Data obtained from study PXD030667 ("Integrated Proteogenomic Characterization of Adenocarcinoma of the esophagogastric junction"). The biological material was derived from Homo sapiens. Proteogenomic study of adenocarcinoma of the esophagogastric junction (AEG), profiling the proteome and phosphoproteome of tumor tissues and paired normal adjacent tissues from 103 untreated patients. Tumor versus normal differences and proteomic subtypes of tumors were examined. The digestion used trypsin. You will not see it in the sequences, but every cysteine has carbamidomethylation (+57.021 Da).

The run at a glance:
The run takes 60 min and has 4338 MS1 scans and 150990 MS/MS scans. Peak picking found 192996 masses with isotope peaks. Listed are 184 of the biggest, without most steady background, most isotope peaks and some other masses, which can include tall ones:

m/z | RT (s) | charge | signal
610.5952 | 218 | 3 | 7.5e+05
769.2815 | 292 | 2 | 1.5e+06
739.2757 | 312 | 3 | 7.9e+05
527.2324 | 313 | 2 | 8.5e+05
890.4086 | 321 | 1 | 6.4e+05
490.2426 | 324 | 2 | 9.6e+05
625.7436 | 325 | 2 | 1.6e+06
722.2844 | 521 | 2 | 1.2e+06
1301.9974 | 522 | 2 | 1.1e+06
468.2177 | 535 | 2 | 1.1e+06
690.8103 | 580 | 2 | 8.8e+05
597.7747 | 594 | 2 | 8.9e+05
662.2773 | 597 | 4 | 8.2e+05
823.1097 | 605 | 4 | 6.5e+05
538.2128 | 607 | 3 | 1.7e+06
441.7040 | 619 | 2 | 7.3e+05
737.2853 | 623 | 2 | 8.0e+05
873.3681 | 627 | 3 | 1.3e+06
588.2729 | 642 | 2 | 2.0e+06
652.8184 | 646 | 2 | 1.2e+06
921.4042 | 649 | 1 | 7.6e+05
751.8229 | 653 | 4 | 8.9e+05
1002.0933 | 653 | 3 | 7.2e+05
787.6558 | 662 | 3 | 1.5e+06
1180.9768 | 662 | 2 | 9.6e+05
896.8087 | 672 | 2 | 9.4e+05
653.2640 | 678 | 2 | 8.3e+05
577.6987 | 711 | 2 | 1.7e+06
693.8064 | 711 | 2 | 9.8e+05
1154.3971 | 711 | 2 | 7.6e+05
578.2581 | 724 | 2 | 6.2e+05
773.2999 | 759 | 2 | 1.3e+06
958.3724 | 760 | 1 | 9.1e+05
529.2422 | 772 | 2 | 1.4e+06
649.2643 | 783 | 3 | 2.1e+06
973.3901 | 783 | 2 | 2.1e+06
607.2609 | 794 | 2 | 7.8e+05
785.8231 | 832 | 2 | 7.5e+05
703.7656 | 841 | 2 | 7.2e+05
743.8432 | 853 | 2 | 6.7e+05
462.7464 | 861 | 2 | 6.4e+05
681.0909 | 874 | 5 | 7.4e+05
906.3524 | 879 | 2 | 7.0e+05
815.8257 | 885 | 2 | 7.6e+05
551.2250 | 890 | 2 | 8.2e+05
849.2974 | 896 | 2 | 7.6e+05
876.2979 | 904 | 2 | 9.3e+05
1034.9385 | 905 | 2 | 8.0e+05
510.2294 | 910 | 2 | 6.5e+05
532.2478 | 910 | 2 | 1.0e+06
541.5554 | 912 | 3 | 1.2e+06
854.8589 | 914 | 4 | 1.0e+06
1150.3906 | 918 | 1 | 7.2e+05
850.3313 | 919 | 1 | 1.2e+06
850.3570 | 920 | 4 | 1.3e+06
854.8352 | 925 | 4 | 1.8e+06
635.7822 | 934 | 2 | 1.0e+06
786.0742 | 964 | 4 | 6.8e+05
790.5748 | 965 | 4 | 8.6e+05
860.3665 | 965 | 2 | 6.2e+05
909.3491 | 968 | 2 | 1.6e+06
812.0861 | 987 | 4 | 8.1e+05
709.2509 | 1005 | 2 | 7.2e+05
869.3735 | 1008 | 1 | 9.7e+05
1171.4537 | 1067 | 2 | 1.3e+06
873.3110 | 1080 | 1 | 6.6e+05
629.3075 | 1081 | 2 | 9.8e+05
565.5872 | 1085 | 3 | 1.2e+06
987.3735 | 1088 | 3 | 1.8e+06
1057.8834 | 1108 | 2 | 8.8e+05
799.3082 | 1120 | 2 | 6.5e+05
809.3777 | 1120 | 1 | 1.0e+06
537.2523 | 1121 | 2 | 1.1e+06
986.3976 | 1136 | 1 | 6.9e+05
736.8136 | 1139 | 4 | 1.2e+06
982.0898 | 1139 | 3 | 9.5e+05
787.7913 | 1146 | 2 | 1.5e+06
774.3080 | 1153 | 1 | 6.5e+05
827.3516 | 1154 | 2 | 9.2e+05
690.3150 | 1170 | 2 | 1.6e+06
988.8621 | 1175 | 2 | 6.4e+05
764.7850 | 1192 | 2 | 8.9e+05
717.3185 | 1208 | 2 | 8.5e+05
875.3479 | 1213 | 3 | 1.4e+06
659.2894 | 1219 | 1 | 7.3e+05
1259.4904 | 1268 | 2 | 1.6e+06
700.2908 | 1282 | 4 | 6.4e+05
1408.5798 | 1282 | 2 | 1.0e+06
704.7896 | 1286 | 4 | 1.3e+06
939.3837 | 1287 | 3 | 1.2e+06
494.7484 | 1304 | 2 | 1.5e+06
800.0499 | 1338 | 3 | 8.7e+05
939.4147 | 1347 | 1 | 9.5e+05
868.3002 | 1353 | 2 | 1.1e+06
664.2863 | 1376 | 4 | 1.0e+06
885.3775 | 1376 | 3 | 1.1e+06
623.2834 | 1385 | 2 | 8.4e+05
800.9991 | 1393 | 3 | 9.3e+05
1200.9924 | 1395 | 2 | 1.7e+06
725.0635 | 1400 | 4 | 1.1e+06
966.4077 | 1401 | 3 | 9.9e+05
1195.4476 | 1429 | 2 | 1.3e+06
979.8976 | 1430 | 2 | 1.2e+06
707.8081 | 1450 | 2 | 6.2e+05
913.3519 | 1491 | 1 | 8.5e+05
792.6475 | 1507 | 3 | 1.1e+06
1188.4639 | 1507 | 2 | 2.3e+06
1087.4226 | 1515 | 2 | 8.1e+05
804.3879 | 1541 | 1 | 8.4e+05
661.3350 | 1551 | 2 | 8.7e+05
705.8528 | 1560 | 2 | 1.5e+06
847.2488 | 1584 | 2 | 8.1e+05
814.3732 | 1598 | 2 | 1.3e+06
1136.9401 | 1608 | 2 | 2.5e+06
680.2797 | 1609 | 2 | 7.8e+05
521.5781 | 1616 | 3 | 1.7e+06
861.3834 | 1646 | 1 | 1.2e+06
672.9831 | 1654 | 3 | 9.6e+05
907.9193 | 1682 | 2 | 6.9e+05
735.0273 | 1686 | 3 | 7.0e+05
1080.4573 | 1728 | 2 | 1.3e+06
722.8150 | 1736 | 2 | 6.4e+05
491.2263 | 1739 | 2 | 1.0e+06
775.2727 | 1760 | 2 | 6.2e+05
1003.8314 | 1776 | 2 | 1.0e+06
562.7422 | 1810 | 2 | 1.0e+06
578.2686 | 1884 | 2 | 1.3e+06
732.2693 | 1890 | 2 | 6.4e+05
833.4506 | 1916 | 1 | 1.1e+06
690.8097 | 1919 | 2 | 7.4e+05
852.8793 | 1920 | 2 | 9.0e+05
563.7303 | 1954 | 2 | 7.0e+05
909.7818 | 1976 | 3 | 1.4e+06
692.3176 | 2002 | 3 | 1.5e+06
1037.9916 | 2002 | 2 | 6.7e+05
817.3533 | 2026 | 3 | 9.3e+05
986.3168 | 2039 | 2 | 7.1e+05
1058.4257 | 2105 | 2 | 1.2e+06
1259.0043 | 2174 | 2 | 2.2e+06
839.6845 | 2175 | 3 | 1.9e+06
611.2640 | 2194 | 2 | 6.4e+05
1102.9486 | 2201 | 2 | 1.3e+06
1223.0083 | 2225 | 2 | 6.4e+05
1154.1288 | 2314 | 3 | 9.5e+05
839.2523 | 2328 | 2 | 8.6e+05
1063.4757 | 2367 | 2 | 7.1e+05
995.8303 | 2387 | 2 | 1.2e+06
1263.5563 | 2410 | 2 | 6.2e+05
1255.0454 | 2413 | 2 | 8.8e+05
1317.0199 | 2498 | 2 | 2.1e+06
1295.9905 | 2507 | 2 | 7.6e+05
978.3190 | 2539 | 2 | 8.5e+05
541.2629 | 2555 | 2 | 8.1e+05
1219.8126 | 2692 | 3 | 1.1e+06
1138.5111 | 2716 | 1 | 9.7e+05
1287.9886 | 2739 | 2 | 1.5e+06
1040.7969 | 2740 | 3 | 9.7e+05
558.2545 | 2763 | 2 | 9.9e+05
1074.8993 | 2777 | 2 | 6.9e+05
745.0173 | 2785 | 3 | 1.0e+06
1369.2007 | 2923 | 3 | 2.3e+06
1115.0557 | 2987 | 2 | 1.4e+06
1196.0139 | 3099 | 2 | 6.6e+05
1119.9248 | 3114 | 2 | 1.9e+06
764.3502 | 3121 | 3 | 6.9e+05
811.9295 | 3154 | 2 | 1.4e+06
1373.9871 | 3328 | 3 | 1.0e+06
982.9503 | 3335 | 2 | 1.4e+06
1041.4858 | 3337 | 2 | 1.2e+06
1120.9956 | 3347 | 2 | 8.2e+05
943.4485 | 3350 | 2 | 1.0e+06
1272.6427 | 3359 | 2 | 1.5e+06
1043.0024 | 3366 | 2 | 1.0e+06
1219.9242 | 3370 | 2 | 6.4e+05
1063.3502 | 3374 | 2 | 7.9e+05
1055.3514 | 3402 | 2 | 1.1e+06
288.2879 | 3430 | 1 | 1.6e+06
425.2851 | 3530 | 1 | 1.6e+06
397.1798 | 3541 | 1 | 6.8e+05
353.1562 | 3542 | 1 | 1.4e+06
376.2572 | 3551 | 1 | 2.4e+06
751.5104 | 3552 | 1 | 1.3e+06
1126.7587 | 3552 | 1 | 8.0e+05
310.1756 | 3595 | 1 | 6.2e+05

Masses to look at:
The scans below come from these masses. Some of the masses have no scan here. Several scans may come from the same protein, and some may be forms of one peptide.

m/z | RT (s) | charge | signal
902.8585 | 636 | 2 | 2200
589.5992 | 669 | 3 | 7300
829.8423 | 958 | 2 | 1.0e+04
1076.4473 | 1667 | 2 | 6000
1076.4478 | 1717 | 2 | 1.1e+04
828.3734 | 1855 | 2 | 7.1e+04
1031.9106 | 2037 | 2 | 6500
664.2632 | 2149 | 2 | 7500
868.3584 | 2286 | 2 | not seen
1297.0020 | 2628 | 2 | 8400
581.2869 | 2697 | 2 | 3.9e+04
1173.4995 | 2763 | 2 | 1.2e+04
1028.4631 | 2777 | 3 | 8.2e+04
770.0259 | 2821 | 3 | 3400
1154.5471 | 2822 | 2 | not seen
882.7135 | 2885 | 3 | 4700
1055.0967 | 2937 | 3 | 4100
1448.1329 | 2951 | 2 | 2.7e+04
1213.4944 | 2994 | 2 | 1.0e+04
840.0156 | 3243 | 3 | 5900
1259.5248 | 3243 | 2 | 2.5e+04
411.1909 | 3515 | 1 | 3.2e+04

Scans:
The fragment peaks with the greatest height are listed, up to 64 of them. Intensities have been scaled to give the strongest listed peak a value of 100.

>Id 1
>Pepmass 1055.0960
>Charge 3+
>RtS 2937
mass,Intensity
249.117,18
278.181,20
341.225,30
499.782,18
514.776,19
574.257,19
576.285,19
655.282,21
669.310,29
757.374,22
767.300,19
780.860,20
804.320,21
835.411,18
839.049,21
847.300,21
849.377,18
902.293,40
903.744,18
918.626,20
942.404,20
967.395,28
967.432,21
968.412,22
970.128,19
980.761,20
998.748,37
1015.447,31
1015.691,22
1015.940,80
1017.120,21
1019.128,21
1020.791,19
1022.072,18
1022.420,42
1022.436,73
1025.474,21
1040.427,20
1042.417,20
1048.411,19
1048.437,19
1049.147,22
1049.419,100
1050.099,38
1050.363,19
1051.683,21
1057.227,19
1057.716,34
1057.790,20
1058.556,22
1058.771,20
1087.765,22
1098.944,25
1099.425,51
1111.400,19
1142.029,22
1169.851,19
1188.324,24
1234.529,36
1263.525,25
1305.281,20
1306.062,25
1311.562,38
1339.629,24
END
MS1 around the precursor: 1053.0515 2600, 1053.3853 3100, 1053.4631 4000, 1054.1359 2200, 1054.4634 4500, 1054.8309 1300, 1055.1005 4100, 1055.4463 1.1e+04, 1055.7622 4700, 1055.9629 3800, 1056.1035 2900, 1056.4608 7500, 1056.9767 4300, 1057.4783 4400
Matches: none found

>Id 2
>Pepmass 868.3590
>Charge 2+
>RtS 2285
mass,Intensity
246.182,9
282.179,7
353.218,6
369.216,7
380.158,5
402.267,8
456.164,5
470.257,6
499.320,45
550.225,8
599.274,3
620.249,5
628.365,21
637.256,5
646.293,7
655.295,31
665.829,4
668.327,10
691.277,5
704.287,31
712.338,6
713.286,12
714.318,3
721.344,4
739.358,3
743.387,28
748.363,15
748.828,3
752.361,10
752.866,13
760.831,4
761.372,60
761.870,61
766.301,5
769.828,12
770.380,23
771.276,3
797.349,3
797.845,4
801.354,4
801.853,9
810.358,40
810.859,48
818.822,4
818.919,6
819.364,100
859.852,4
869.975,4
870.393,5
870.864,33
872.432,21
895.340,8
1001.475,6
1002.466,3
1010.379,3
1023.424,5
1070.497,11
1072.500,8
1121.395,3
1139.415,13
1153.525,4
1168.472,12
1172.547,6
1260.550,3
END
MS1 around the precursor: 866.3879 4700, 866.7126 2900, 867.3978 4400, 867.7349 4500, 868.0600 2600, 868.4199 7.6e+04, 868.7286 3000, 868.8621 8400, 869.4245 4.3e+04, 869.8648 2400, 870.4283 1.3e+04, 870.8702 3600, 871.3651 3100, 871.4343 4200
Matches:
#1 VLS(+79.97)STS(+79.97)EEDEPGVVK: strong, 95%
Peak identities: 246.182: y2 +VK, 402.267: y4 +GV, 499.320: y5 +P, 628.365: y6 +E, 743.387: y7 +D, 872.432: y8 +E, 1001.475: y9 +E, 1168.472: y10 +S(+79.97), 818.822: y14++, 380.158: b3 +VLS(+79.97), 1070.497: y10-H3PO4, 713.286: y13-H3PO4++, 769.828: y14-H3PO4++, 282.179: b3-H3PO4, 369.216: b4-H3PO4, 470.257: b5-H3PO4, 550.225: b5-H2O, 637.256: b6-H3PO4, 766.301: b7-H3PO4, 895.340: b8-H3PO4, 1010.379: b9-H3PO4, 1139.415: b10-H3PO4, 819.364: prec-H3PO4++, 859.852: prec-NH3++, 353.218: internal PGVV

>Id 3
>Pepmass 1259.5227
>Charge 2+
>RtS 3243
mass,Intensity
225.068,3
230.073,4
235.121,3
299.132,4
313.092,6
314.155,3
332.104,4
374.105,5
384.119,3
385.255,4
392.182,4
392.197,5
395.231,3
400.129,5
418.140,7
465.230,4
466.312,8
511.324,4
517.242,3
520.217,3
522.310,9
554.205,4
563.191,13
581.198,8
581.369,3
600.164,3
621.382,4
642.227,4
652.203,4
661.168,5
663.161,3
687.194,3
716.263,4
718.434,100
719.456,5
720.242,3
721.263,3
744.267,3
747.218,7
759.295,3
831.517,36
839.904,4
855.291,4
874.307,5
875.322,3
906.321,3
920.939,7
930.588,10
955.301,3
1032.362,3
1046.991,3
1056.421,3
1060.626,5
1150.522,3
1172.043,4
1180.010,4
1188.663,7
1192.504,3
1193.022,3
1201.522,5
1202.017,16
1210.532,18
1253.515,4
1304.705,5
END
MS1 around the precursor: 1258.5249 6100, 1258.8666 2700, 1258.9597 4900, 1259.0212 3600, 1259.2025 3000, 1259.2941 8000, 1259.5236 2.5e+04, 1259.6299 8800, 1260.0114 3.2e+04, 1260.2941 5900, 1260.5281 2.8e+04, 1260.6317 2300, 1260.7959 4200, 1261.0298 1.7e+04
Matches:
#1 S(+79.97)TCSYYEDEDEEVLPVLRPH: weak, 60%
#2 STCS(+79.97)YYEDEDEEVLPVLRPH: very weak, 15%
#3 ST(+79.97)CSYYEDEDEEVLPVLRPH: very weak, 10%
Peak identities under the best match: 522.310: y4, 621.382: y5 +V, 718.434: y6 +P, 831.517: y7 +L, 930.588: y8 +V, 1188.663: y10 +EE, 418.140: b4-H3PO4, 581.198: b5-H3PO4, 661.168: b5-H2O, 744.267: b6-H3PO4, 1210.532: prec-H3PO4++, 466.312: internal PVLR

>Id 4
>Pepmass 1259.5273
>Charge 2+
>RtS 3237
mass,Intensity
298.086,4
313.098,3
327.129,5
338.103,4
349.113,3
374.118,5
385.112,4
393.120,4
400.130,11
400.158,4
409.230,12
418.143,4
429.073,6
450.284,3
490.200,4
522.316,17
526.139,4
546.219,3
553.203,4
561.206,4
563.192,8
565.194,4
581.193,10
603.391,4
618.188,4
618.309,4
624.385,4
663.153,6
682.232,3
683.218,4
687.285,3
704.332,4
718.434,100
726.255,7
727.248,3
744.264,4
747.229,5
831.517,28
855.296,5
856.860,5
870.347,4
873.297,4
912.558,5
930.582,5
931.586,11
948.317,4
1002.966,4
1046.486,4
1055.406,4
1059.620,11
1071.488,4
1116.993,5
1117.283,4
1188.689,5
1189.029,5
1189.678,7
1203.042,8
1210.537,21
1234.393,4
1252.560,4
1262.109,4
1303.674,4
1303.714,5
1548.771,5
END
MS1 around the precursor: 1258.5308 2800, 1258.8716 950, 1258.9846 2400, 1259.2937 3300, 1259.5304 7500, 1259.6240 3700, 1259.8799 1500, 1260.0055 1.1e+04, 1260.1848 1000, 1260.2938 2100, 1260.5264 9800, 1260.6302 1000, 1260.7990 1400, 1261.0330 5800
Matches:
#1 STCS(+79.97)YYEDEDEEVLPVLRPH: moderate, 75%
#2 S(+79.97)TCSYYEDEDEEVLPVLRPH: very weak, 20%
Peak identities under the best match: 409.230: y3 +RPH, 522.316: y4 +L, 718.434: y6 +PV, 831.517: y7 +L, 930.582: y8 +V, 1059.620: y9 +E, 1188.689: y10 +E, 1303.714: y11 +D, 349.113: b3 +STC, 418.143: b4-H3PO4, 581.193: b5-H3PO4, 744.264: b6-H3PO4, 873.297: b7-H3PO4, 1210.537: prec-H3PO4++, 374.118: internal EDE

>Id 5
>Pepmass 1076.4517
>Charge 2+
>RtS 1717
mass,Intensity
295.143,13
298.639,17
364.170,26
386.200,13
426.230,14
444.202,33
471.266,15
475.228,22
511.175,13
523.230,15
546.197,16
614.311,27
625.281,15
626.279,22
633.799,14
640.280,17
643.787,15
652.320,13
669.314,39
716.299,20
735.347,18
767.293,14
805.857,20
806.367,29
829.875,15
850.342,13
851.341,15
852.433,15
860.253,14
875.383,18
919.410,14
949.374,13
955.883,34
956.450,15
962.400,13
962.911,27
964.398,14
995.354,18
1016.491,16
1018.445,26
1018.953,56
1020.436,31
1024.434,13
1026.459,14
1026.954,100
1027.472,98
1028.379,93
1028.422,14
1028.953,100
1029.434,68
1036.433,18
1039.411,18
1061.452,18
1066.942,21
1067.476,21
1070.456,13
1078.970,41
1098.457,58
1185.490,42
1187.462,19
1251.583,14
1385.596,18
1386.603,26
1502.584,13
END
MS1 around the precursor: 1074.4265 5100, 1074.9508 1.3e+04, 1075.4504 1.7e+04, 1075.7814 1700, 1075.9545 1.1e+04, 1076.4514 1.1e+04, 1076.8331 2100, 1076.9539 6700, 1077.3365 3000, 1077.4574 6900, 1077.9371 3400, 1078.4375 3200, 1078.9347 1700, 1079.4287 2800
Matches:
#1 LSSSS(+79.97)PGATVSPSSSDAEYDK: weak, 45%
#2 LSSS(+79.97)SPGATVSPSSSDAEYDK: very weak, 20%
#3 LSS(+79.97)SSPGATVSPSSSDAEYDK: very weak, 10%
#4 LS(+79.97)SSSPGATVSPSSSDAEYDK: very weak, 10%
Peak identities under the best match: 625.281: y5, 1098.457: y10, 1185.490: y11 +S, 1385.596: y13 +TV, 805.857: y16++ +PGA, 767.293: b8, 444.202: b5-H3PO4, 669.314: b8-H3PO4, 850.342: b9-H2O, 956.450: b11-H3PO4, 1036.433: b11-H2O, 1027.472: prec-H3PO4++, 1386.603: y13 isotope

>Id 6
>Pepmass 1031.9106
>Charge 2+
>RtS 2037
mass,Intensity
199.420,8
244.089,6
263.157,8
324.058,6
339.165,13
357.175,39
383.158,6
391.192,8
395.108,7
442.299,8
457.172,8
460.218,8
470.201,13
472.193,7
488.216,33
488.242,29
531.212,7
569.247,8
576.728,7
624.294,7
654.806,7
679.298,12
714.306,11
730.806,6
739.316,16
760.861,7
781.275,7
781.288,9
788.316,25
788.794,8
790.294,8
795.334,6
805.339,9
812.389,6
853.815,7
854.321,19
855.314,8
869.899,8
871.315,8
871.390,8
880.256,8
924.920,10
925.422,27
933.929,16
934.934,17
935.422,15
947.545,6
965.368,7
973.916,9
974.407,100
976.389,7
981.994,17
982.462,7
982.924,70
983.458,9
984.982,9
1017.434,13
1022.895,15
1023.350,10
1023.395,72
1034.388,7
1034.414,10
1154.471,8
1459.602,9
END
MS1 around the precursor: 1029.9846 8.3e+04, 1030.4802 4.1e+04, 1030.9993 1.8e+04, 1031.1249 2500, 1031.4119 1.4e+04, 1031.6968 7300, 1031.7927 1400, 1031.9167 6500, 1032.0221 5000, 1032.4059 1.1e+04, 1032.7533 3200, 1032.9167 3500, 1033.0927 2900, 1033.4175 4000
Matches:
#1 QDIMPEVDKQS(+79.97)GS(+79.97)PESR: very strong, 98%
Peak identities: 391.192: y3 +ESR, 488.242: y4 +P, 788.316: y13++, 853.815: y14++ +M, 244.089: b2 +QD, 357.175: b3 +I, 488.216: b4 +M, 714.306: b6 +PE, 781.288: y7-H3PO4, 576.728: y10-H3PO4++, 739.316: y13-H3PO4++, 339.165: b3-H2O, 470.201: b4-H2O, 460.218: a4, 982.924: prec-H3PO4++, 1022.895: prec-H2O++, 1023.395: prec-NH3++

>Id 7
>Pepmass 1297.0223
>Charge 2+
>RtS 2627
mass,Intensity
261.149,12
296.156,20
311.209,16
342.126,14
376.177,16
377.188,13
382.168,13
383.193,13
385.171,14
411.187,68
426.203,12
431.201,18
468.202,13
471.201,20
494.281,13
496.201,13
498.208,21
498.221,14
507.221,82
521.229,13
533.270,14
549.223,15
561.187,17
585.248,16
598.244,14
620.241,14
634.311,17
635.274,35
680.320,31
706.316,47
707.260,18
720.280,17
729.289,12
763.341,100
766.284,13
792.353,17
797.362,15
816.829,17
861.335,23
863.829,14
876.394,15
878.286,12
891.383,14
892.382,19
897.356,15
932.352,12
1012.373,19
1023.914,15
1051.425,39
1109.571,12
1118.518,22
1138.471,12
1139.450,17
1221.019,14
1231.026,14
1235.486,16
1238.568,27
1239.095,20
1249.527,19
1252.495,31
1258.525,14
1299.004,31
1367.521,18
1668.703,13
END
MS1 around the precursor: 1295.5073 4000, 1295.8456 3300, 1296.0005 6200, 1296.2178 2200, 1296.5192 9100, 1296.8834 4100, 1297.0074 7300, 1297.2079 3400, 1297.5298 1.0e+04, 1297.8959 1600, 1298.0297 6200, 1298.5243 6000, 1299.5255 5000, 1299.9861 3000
Matches:
#1 EALDSS(+79.97)LESTLDNSCQGAQMDNK: weak, 50%
#2 EALDS(+79.97)SLESTLDNSCQGAQMDNK: very weak, 30%
#3 EALDSSLES(+79.97)TLDNSCQGAQMDNK: very weak, 15%
#4 EALDSSLEST(+79.97)LDNSCQGAQMDNK: very weak, 5%
Peak identities under the best match: 376.177: y3 +DNK, 507.221: y4 +M, 635.274: y5 +Q, 706.316: y6 +A, 763.341: y7 +G, 891.383: y8 +Q, 1051.425: y9 +C, 1138.471: y10 +S, 1252.495: y11 +N, 1367.521: y12 +D, 1668.703: y15 +STL, 1012.373: b9, 1235.486: y11-NH3, 296.156: b3-H2O, 411.187: b4-H2O, 498.221: b5-H2O, 585.248: b6-H3PO4

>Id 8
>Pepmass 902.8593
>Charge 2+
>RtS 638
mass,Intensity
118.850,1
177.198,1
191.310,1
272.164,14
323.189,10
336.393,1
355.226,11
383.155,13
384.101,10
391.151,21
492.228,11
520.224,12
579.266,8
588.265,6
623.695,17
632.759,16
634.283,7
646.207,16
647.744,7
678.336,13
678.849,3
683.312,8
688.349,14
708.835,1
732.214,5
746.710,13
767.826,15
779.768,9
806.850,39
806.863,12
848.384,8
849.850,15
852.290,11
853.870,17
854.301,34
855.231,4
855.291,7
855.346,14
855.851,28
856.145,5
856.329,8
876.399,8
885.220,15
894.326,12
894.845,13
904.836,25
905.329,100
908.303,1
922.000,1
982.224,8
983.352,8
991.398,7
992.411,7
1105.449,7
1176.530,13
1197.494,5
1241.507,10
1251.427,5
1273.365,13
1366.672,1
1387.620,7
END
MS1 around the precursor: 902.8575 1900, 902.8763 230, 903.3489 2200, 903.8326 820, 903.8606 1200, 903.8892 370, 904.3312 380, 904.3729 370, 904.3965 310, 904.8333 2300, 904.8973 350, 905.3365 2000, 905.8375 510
Matches:
#1 NSEKEQDS(+79.97)EVSEDTK: strong, 90%
Peak identities: 492.228: y4, 579.266: y5 +S, 678.336: y6 +V, 588.265: b5, 876.399: y8-H3PO4, 853.870: prec-H3PO4++

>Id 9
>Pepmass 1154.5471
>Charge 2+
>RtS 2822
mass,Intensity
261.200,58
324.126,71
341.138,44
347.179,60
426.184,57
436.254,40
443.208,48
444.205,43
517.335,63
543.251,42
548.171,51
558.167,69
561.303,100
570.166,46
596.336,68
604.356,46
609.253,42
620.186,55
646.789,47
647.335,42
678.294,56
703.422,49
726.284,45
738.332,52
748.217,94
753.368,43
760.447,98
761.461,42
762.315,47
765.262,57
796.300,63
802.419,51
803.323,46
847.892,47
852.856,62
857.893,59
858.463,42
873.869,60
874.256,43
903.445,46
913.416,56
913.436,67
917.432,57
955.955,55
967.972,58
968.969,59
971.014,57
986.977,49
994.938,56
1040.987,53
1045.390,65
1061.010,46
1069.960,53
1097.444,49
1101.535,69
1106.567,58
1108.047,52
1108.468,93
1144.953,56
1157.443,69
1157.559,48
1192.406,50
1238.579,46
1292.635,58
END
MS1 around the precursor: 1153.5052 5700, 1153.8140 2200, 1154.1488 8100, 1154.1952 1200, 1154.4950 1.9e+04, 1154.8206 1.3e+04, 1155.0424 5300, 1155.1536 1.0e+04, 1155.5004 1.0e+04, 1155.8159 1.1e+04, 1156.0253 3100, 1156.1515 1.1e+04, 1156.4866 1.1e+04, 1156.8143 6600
Matches:
#1 AHDS(+79.97)AGEGSLGSSQALGVSSGLLK: moderate, 70%
#2 AHDSAGEGS(+79.97)LGSSQALGVSSGLLK: very weak, 10%
Peak identities under the best match: 517.335: y5, 604.356: y6 +S, 703.422: y7 +V, 760.447: y8 +G, 324.126: b3 +AHD, 748.217: b7, 803.323: b17++, 852.856: b18++ +V, 874.256: b9-H2O

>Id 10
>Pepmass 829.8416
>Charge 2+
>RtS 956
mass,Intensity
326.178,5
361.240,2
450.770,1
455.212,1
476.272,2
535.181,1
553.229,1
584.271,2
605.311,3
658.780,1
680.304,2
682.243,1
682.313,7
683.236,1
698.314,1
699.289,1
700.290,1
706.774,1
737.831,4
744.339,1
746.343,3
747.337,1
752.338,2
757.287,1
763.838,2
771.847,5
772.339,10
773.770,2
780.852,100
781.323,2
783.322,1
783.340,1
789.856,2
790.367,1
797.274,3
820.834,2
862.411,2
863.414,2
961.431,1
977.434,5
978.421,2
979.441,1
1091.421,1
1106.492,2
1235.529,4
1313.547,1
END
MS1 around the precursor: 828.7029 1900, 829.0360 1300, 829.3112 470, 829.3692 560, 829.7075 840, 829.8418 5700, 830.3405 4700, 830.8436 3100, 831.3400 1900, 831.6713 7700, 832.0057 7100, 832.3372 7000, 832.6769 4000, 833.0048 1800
Matches:
#1 S(+79.97)QKEEDEQEDLTK: very strong, 99%
Peak identities: 361.240: y3 +LTK, 476.272: y4 +D, 605.311: y5 +E, 862.411: y7 +EQ, 977.434: y8 +D, 1106.492: y9 +E, 1235.529: y10 +E, 682.313: y11++ +K, 746.343: y12++ +Q, 682.243: b5, 797.274: b6 +D, 737.831: y12-NH3++, 326.178: b3-H3PO4, 535.181: b4-H2O, 584.271: b5-H3PO4, 699.289: b6-H3PO4, 1313.547: b11-H3PO4, 780.852: prec-H3PO4++, 820.834: prec-H2O++, 863.414: y7 isotope

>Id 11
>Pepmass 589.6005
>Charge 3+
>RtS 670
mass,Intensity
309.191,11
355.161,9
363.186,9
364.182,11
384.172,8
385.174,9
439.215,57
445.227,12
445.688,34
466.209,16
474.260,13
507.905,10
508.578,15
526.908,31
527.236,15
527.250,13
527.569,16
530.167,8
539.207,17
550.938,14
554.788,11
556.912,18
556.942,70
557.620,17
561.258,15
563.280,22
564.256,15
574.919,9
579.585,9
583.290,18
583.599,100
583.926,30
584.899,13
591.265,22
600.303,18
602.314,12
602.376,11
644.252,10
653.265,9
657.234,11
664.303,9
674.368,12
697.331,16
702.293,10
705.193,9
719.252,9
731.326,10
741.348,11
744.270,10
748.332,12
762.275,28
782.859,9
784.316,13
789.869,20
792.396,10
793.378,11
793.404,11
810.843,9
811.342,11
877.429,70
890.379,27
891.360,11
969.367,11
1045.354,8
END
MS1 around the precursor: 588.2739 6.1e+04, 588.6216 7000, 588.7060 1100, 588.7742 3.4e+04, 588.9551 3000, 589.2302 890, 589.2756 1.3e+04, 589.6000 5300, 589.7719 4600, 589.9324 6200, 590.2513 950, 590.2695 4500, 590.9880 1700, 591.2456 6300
Matches:
#1 STGHT(+79.97)PTKPSGSSVSEK: moderate, 75%
#2 S(+79.97)TGHTPTKPSGSSVSEK: very weak, 15%
#3 ST(+79.97)GHTPTKPSGSSVSEK: very weak, 5%
Peak identities under the best match: 363.186: y3 +SEK, 877.429: y9, 439.215: y9++, 602.314: y12++ +PTK, 789.869: y15++ +GHT(+79.97), 526.908: y15+++, 762.275: b7, 890.379: b8 +K, 445.688: b8++, 653.265: b13++, 810.843: b16++ +VSE, 445.227: y4-NH3, 466.209: b5-H3PO4, 664.303: b7-H3PO4, 744.270: b7-H2O, 792.396: b8-H3PO4, 697.331: b15-H3PO4++, 556.942: prec-H3PO4+++, 583.599: prec-H2O+++, 583.926: prec-NH3+++, 811.342: b16++ isotope

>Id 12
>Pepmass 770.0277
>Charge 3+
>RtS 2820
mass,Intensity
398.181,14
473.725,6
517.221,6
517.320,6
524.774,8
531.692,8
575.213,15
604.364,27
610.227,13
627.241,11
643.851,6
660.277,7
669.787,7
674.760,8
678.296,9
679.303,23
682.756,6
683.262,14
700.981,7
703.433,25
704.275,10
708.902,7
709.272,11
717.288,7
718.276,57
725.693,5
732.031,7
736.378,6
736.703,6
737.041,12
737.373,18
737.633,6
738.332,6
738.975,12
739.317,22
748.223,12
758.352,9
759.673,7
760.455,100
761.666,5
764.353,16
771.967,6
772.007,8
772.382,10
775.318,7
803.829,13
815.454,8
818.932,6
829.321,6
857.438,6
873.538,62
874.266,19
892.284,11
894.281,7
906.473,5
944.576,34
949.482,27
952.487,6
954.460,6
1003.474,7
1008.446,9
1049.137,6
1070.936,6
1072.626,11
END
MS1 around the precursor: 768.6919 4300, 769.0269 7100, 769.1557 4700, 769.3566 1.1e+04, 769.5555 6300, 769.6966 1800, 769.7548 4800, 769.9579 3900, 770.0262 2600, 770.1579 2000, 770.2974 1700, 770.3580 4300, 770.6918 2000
Matches:
#1 AHDS(+79.97)AGEGSLGSSQALGVSSGLLK: strong, 85%
Peak identities: 604.364: y6, 703.433: y7 +V, 760.455: y8 +G, 873.538: y9 +L, 944.576: y10 +A, 1072.626: y11 +Q, 708.902: y15++, 748.223: b7, 892.284: b9 +GS, 531.692: b11++ +LG, 575.213: b12++ +S, 682.756: b14++ +SQ, 718.276: b15++ +A, 643.851: y14-NH3++, 874.266: b9-H2O, 709.272: b15-H2O++, 737.373: prec-H3PO4+++, 764.353: prec-NH3+++

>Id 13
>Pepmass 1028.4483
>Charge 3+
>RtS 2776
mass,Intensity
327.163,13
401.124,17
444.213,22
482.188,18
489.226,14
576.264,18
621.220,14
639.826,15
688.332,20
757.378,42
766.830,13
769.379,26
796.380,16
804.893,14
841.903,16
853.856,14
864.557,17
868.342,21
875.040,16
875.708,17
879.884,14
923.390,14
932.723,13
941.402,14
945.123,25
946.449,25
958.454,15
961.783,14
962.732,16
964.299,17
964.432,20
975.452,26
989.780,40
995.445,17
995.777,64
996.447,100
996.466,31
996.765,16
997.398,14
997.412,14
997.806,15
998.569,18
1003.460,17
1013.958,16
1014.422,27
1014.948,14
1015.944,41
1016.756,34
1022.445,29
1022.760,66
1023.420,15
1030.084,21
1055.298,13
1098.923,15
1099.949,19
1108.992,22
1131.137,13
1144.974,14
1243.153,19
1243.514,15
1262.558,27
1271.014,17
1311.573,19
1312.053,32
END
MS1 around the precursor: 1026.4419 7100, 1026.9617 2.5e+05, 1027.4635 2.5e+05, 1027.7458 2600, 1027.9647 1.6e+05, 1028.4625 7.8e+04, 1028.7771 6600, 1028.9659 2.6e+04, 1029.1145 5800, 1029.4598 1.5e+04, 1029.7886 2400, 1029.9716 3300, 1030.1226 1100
Matches:
#1 LSSSS(+79.97)PGATVS(+79.97)PSSSDAEYDKLPDADLAR: very weak, 25%
#2 LSSSSPGAT(+79.97)VS(+79.97)PSSSDAEYDKLPDADLAR: very weak, 5%
#3 LSSS(+79.97)SPGATVS(+79.97)PSSSDAEYDKLPDADLAR: very weak, 5%
Peak identities under the best match: 757.378: y7, 796.380: y14++, 975.452: y18++, 932.723: y26+++, 868.342: b9, 1262.558: y24-H2O++, 621.220: b6-H2O, 995.777: prec-H3PO4+++, 1022.760: prec-NH3+++, 327.163: internal PGAT

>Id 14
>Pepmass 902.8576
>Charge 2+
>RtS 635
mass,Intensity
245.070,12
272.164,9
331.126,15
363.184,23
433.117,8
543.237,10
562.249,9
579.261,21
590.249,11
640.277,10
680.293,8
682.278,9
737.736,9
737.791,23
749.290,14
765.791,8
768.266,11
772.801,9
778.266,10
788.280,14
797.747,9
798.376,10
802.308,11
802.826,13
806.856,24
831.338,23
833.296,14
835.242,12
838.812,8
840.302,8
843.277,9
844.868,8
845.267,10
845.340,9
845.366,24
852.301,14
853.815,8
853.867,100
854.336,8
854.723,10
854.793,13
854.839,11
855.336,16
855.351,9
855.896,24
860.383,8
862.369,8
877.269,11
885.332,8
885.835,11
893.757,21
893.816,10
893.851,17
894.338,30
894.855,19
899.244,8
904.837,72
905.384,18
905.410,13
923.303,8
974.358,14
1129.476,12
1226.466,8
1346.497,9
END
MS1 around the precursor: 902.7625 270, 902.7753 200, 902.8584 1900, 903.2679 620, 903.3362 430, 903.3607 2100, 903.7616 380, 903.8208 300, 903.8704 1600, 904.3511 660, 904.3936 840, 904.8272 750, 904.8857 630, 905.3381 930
Matches:
#1 NSEKEQDS(+79.97)EVSEDTK: strong, 85%
Peak identities: 363.184: y3 +DTK, 579.261: y5 +SE, 974.358: y8 +S(+79.97)EV, 1346.497: y11 +EQD, 737.791: y12++ +K, 802.308: y13++ +E, 331.126: b3 +NSE, 831.338: b7, 1226.466: b10 +S(+79.97)EV, 853.867: prec-H3PO4++, 893.851: prec-H2O++, 894.338: prec-NH3++

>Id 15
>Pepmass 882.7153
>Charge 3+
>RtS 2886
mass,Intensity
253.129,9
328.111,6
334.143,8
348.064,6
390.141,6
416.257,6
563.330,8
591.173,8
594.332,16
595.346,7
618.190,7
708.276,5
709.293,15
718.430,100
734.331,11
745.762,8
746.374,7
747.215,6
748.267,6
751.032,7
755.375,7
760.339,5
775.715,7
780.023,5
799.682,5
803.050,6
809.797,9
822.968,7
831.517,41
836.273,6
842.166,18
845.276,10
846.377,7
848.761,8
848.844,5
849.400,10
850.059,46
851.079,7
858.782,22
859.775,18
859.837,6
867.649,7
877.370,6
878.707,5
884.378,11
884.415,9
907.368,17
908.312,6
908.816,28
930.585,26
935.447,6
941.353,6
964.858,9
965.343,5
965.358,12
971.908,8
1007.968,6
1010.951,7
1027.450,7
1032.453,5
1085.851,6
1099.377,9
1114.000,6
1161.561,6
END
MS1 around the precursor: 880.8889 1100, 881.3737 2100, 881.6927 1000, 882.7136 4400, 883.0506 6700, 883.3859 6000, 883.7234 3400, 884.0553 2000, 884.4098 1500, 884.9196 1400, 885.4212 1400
Matches:
#1 KS(+79.97)TCSYYEDEDEEVLPVLRPH: very weak, 35%
#2 KSTCS(+79.97)YYEDEDEEVLPVLRPH: very weak, 30%
#3 KST(+79.97)CSYYEDEDEEVLPVLRPH: very weak, 15%
#4 KSTCSYY(+79.97)EDEDEEVLPVLRPH: very weak, 5%
Peak identities under the best match: 253.129: y2 +PH, 718.430: y6, 831.517: y7 +L, 930.585: y8 +V, 1099.377: b8, 858.782: b13++, 908.312: b14++ +V, 964.858: b15++ +L, 709.293: b6-H3PO4, 809.797: b13-H3PO4++, 850.059: prec-H3PO4+++, 965.358: b15++ isotope

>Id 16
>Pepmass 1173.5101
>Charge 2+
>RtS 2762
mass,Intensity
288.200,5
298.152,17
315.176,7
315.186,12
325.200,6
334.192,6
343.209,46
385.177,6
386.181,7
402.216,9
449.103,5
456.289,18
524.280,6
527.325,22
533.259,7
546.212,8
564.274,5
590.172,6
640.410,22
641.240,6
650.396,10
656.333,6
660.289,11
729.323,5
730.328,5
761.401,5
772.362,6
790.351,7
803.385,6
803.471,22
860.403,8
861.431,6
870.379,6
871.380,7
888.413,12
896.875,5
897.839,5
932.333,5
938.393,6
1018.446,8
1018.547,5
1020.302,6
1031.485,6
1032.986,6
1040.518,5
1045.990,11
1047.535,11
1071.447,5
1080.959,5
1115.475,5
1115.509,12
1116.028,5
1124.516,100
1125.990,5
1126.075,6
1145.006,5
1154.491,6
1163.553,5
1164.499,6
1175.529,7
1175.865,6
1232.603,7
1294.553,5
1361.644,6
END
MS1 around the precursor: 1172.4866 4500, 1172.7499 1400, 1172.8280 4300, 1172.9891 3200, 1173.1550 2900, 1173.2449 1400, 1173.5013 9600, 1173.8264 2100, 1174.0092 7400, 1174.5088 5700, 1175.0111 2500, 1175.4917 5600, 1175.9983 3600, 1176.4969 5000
Matches:
#1 WKSEEEVES(+79.97)DDEYLALPAR: very strong, 99%
Peak identities: 343.209: y3 +PAR, 456.289: y4 +L, 527.325: y5 +A, 640.410: y6 +L, 803.471: y7 +Y, 1047.535: y9 +DE, 524.280: y9++, 315.186: b2 +WK, 402.216: b3 +S, 660.289: b5 +EE, 888.413: b7 +EV, 1031.485: y18-H3PO4++, 1071.447: y18-H2O++, 298.152: b2-NH3, 385.177: b3-NH3, 870.379: b7-H2O, 871.380: b7-NH3, 641.240: b10-H2O++, 896.875: b15-H3PO4++, 860.403: a7, 1124.516: prec-H3PO4++, 1164.499: prec-H2O++

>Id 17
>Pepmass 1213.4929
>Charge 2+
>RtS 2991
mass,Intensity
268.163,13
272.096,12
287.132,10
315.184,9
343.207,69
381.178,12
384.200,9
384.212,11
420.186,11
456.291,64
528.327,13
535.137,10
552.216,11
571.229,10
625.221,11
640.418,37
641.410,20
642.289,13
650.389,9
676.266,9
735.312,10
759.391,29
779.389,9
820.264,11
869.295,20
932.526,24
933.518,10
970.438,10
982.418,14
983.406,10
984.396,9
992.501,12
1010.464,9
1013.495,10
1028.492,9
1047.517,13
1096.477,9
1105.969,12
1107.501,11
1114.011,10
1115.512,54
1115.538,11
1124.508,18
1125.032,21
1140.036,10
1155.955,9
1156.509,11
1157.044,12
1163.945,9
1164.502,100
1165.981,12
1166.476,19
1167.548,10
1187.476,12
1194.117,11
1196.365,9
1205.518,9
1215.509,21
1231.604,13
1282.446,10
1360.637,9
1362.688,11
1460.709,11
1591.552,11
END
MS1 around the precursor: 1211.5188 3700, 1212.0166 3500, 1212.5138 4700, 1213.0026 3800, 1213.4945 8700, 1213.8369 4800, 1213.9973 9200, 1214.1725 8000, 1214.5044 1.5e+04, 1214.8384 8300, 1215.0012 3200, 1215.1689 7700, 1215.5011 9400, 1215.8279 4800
Against scan 16, this peptide measures about 79.97 Da heavier. Recurring here: scan 16's b2, y3, y4 and y6.
Matches:
#1 WKS(+79.97)EEEVES(+79.97)DDEYLALPAR: very strong, 99%
Peak identities: 343.207: y3 +PAR, 456.291: y4 +L, 640.418: y6 +LA, 932.526: y8 +EY, 315.184: b2 +WK, 869.295: b6, 1231.604: y11-H3PO4, 1360.637: y12-H3PO4, 384.200: b3-H3PO4, 642.289: b5-H3PO4, 1164.502: prec-H3PO4++

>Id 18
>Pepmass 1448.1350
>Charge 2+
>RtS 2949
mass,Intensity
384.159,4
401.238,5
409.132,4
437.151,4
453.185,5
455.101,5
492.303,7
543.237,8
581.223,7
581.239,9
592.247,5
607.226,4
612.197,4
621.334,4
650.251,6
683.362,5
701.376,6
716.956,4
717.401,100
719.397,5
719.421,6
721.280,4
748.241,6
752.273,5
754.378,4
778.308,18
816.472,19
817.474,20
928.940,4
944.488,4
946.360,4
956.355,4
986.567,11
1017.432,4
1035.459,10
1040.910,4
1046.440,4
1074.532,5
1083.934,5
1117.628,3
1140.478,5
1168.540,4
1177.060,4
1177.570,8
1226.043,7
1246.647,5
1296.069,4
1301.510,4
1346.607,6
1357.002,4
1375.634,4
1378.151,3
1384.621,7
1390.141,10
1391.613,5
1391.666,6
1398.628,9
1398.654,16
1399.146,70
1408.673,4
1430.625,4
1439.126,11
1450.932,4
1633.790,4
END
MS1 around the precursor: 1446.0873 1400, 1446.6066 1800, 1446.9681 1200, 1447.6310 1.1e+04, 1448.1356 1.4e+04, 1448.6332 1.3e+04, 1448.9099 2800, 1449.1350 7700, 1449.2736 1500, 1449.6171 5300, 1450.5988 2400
Matches: unknown

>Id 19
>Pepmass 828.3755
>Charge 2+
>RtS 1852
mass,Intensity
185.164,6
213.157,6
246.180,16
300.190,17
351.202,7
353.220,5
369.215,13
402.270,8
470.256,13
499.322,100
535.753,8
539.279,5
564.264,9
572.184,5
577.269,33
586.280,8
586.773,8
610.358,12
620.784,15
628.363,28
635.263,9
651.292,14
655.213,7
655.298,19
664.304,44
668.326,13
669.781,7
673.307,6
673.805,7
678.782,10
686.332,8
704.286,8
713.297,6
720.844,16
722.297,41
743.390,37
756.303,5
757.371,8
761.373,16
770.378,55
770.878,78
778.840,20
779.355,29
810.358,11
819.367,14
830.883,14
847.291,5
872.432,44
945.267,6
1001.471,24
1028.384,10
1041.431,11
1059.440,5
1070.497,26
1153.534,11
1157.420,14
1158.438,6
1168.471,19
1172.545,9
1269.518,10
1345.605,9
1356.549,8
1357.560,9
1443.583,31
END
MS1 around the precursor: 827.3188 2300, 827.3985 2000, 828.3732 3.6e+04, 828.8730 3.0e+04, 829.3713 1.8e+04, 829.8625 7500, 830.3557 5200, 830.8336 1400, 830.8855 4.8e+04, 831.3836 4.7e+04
Against scan 2, this peptide measures about 79.97 Da lighter. Recurring here: scan 2's y2, y4, y5, y6, y7, y8, y9 and y10. Shifted by that mass, divided by the ion's charge: scan 2's b3 to 300.190, y14++ to 778.840.
Matches:
#1 VLSSTS(+79.97)EEDEPGVVK: very strong, 99%
Peak identities: 246.180: y2 +VK, 402.270: y4 +GV, 499.322: y5 +P, 628.363: y6 +E, 743.390: y7 +D, 872.432: y8 +E, 1001.471: y9 +E, 1168.471: y10 +S(+79.97), 1269.518: y11 +T, 635.263: y11++, 1356.549: y12 +S, 678.782: y12++, 1443.583: y13 +S, 722.297: y13++, 778.840: y14++ +L, 213.157: b2 +VL, 300.190: b3 +S, 1028.384: b9, 1157.420: b10 +E, 610.358: y6-H2O, 1070.497: y10-H3PO4, 535.753: y10-H3PO4++, 586.280: y11-H3PO4++, 1345.605: y13-H3PO4, 673.307: y13-H3PO4++, 713.297: y13-H2O++, 369.215: b4-H2O, 470.256: b5-H2O, 686.332: b7-H3PO4, 1059.440: b10-H3PO4, 185.164: a2, 819.367: prec-H2O++, 353.220: internal PGVV, 673.805: y13-H3PO4++ isotope, 1357.560: y12 isotope

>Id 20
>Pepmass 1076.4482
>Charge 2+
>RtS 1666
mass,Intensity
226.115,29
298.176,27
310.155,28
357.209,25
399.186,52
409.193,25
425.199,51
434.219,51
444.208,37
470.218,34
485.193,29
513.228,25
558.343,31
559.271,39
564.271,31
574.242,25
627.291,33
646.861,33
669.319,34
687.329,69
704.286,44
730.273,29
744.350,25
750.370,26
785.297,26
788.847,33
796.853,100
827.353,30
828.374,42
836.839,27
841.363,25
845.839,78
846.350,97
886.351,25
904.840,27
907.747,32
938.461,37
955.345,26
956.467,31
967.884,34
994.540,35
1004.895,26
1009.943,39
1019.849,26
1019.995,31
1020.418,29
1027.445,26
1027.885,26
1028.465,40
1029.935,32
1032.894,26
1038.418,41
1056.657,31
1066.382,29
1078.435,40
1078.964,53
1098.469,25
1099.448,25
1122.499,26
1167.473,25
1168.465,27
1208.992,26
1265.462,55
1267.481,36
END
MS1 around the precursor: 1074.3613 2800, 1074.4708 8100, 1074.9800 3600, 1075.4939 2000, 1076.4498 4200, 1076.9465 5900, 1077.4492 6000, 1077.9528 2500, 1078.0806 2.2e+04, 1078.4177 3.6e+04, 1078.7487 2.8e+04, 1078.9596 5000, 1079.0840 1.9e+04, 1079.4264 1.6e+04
Matches:
#1 LSSSSPGATVS(+79.97)PSSSDAEYDK: moderate, 80%
Peak identities: 425.199: y3 +YDK, 827.353: y7, 1098.469: y10 +PSS, 1265.462: y11 +S(+79.97), 845.839: y16++, 559.271: b6, 687.329: b8 +GA, 1167.473: y11-H3PO4, 796.853: y16-H3PO4++, 836.839: y16-H2O++, 967.884: y19-NH3++, 444.208: b5-H2O, 669.319: b8-H2O, 956.467: b11-H3PO4, 1027.445: prec-H3PO4++

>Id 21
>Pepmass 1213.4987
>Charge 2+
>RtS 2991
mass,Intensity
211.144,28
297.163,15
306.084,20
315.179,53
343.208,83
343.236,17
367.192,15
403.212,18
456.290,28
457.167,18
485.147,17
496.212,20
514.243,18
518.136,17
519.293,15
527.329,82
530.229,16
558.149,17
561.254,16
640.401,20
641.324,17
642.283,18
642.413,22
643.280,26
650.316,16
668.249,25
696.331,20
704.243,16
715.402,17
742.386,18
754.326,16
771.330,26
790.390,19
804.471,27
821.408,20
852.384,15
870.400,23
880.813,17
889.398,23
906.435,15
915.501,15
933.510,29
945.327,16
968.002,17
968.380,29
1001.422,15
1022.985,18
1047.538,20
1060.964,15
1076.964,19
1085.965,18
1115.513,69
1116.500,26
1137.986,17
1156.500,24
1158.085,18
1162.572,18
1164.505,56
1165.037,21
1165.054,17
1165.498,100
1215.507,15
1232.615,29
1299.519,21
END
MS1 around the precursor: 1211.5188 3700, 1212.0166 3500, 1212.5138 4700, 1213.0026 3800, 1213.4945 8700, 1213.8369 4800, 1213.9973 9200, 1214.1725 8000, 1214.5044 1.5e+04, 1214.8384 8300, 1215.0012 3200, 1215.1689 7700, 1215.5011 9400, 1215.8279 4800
The same precursor as scan 17 and at about the same time. Recurring here: that scan's b2, y3 and y4.
Matches:
#1 WKS(+79.97)EEEVES(+79.97)DDEYLALPAR: very strong, 99%
Peak identities: 343.208: y3 +PAR, 456.290: y4 +L, 527.329: y5 +A, 1047.538: y9, 1162.572: y10 +D, 315.179: b2 +WK, 968.380: b7, 915.501: y8-NH3, 642.283: b5-H3PO4, 771.330: b6-H3PO4, 870.400: b7-H3PO4, 1164.505: prec-H3PO4++

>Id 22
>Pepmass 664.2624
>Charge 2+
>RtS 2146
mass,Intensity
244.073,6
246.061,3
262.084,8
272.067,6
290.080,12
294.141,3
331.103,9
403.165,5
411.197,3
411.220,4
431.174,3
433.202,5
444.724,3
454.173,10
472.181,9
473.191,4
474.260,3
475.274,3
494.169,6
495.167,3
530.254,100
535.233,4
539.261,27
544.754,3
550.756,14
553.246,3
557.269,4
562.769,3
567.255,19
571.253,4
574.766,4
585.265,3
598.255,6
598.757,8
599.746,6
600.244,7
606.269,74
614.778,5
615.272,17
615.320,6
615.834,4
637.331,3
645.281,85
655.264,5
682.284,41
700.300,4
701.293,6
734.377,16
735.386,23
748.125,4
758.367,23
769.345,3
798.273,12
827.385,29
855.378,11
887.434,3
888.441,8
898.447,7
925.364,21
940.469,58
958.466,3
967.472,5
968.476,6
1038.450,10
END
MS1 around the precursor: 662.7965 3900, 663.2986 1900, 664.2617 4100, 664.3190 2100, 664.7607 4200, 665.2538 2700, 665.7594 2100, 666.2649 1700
Matches:
#1 ECLS(+79.97)LDPEER: very strong, 99%
Peak identities: 433.202: y3 +EER, 530.254: y4 +P, 645.281: y5 +D, 758.367: y6 +L, 925.364: y7 +S(+79.97), 1038.450: y8 +L, 599.746: y9++ +C, 290.080: b2 +EC, 403.165: b3 +L, 798.273: b6 +S(+79.97)LD, 827.385: y7-H3PO4, 940.469: y8-H3PO4, 550.756: y9-H3PO4++, 272.067: b2-H2O, 472.181: b4-H3PO4, 585.265: b5-H3PO4, 700.300: b6-H3PO4, 262.084: a2, 615.272: prec-H3PO4++, 655.264: prec-H2O++, 600.244: y9++ isotope

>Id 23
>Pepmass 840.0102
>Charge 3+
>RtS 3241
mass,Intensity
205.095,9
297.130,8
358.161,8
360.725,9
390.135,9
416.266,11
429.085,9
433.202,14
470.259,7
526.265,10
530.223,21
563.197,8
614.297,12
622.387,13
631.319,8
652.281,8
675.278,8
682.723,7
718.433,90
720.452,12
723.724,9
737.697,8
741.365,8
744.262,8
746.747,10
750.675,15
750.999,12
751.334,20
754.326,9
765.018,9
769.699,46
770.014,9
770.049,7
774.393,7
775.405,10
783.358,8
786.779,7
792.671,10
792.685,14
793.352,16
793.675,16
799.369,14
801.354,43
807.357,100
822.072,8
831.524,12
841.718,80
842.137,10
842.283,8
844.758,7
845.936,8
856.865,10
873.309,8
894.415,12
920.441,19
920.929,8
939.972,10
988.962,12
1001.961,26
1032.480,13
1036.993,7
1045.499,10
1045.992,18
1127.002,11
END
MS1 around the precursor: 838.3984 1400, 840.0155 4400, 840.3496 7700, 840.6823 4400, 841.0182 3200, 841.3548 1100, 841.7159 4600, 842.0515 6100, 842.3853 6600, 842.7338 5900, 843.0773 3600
Matches:
#1 S(+79.97)TCSYYEDEDEEVLPVLRPH: moderate, 70%
#2 ST(+79.97)CSYYEDEDEEVLPVLRPH: very weak, 10%
Peak identities under the best match: 718.433: y6, 831.524: y7 +L, 416.266: y7++, 774.393: y13++, 920.441: y15++ +YE, 1001.961: y16++ +Y, 1045.499: y17++ +S, 750.675: y18+++ +C, 429.085: b3 +S(+79.97)TC, 1036.993: y17-NH3++, 744.262: b6-H3PO4, 873.309: b7-H3PO4, 807.357: prec-H3PO4+++, 358.161: internal EEV, 1045.992: y17++ isotope

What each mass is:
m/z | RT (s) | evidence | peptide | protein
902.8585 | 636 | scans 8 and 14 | NSEKEQDS(+79.97)EVSEDTK | SMARCC1
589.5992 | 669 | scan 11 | STGHT(+79.97)PTKPSGSSVSEK (site uncertain) | NCOA7
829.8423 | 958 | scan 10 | S(+79.97)QKEEDEQEDLTK | SMARCC1
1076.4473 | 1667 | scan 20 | LSSSSPGATVS(+79.97)PSSSDAEYDK (uncertain) | NCOA7, if the peptide is right
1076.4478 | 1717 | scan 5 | LSSSS(+79.97)PGATVSPSSSDAEYDK (site uncertain) | NCOA7
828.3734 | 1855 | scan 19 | VLSSTS(+79.97)EEDEPGVVK | NCOA7
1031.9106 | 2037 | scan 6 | QDIMPEVDKQS(+79.97)GS(+79.97)PESR | NCOA7
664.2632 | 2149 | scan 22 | ECLS(+79.97)LDPEER | NCOA7
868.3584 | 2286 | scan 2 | VLS(+79.97)STS(+79.97)EEDEPGVVK | NCOA7
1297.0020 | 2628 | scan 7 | EALDSS(+79.97)LESTLDNSCQGAQMDNK (site uncertain) | NCOA7
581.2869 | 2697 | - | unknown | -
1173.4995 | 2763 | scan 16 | WKSEEEVES(+79.97)DDEYLALPAR | CEP68
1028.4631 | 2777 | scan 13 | LSSSS(+79.97)PGATVS(+79.97)PSSSDAEYDKLPDADLAR (only a guess) | NCOA7, if the peptide is right
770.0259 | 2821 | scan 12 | AHDS(+79.97)AGEGSLGSSQALGVSSGLLK | CEP68
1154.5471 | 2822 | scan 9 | AHDS(+79.97)AGEGSLGSSQALGVSSGLLK (uncertain) | CEP68, if the peptide is right
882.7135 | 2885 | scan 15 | KS(+79.97)TCSYYEDEDEEVLPVLRPH (site uncertain) | NCOA7
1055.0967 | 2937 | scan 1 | unknown | -
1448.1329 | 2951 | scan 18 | unknown | -
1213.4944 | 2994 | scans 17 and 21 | WKS(+79.97)EEEVES(+79.97)DDEYLALPAR | CEP68
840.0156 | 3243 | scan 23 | S(+79.97)TCSYYEDEDEEVLPVLRPH (site uncertain) | NCOA7
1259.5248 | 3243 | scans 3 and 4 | STCS(+79.97)YYEDEDEEVLPVLRPH (site uncertain) | NCOA7
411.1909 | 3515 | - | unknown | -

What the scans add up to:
- Scans 2, 3, 4, 5, 6, 7, 11, 15, 19, 22 and 23: 8 peptides of Nuclear receptor coactivator 7 (NCOA7, Q8NI08). These scans cover residues 169-189, 206-220, 354-370, 438-447, 490-506, 604-626 and 759-779 of its 942 residues. Scans 13 and 20 may belong here too.
- Scans 8, 10 and 14: 2 peptides of SWI/SNF complex subunit SMARCC1 (SMARCC1, Q92922). These scans cover residues 357-369 and 815-829 of its 1105 residues.
- Scans 12, 16, 17 and 21: 2 peptides of Centrosomal protein of 68 kDa (CEP68, Q76N32). These scans cover residues 470-488 and 565-588 of its 757 residues. Scan 9 may belong here too.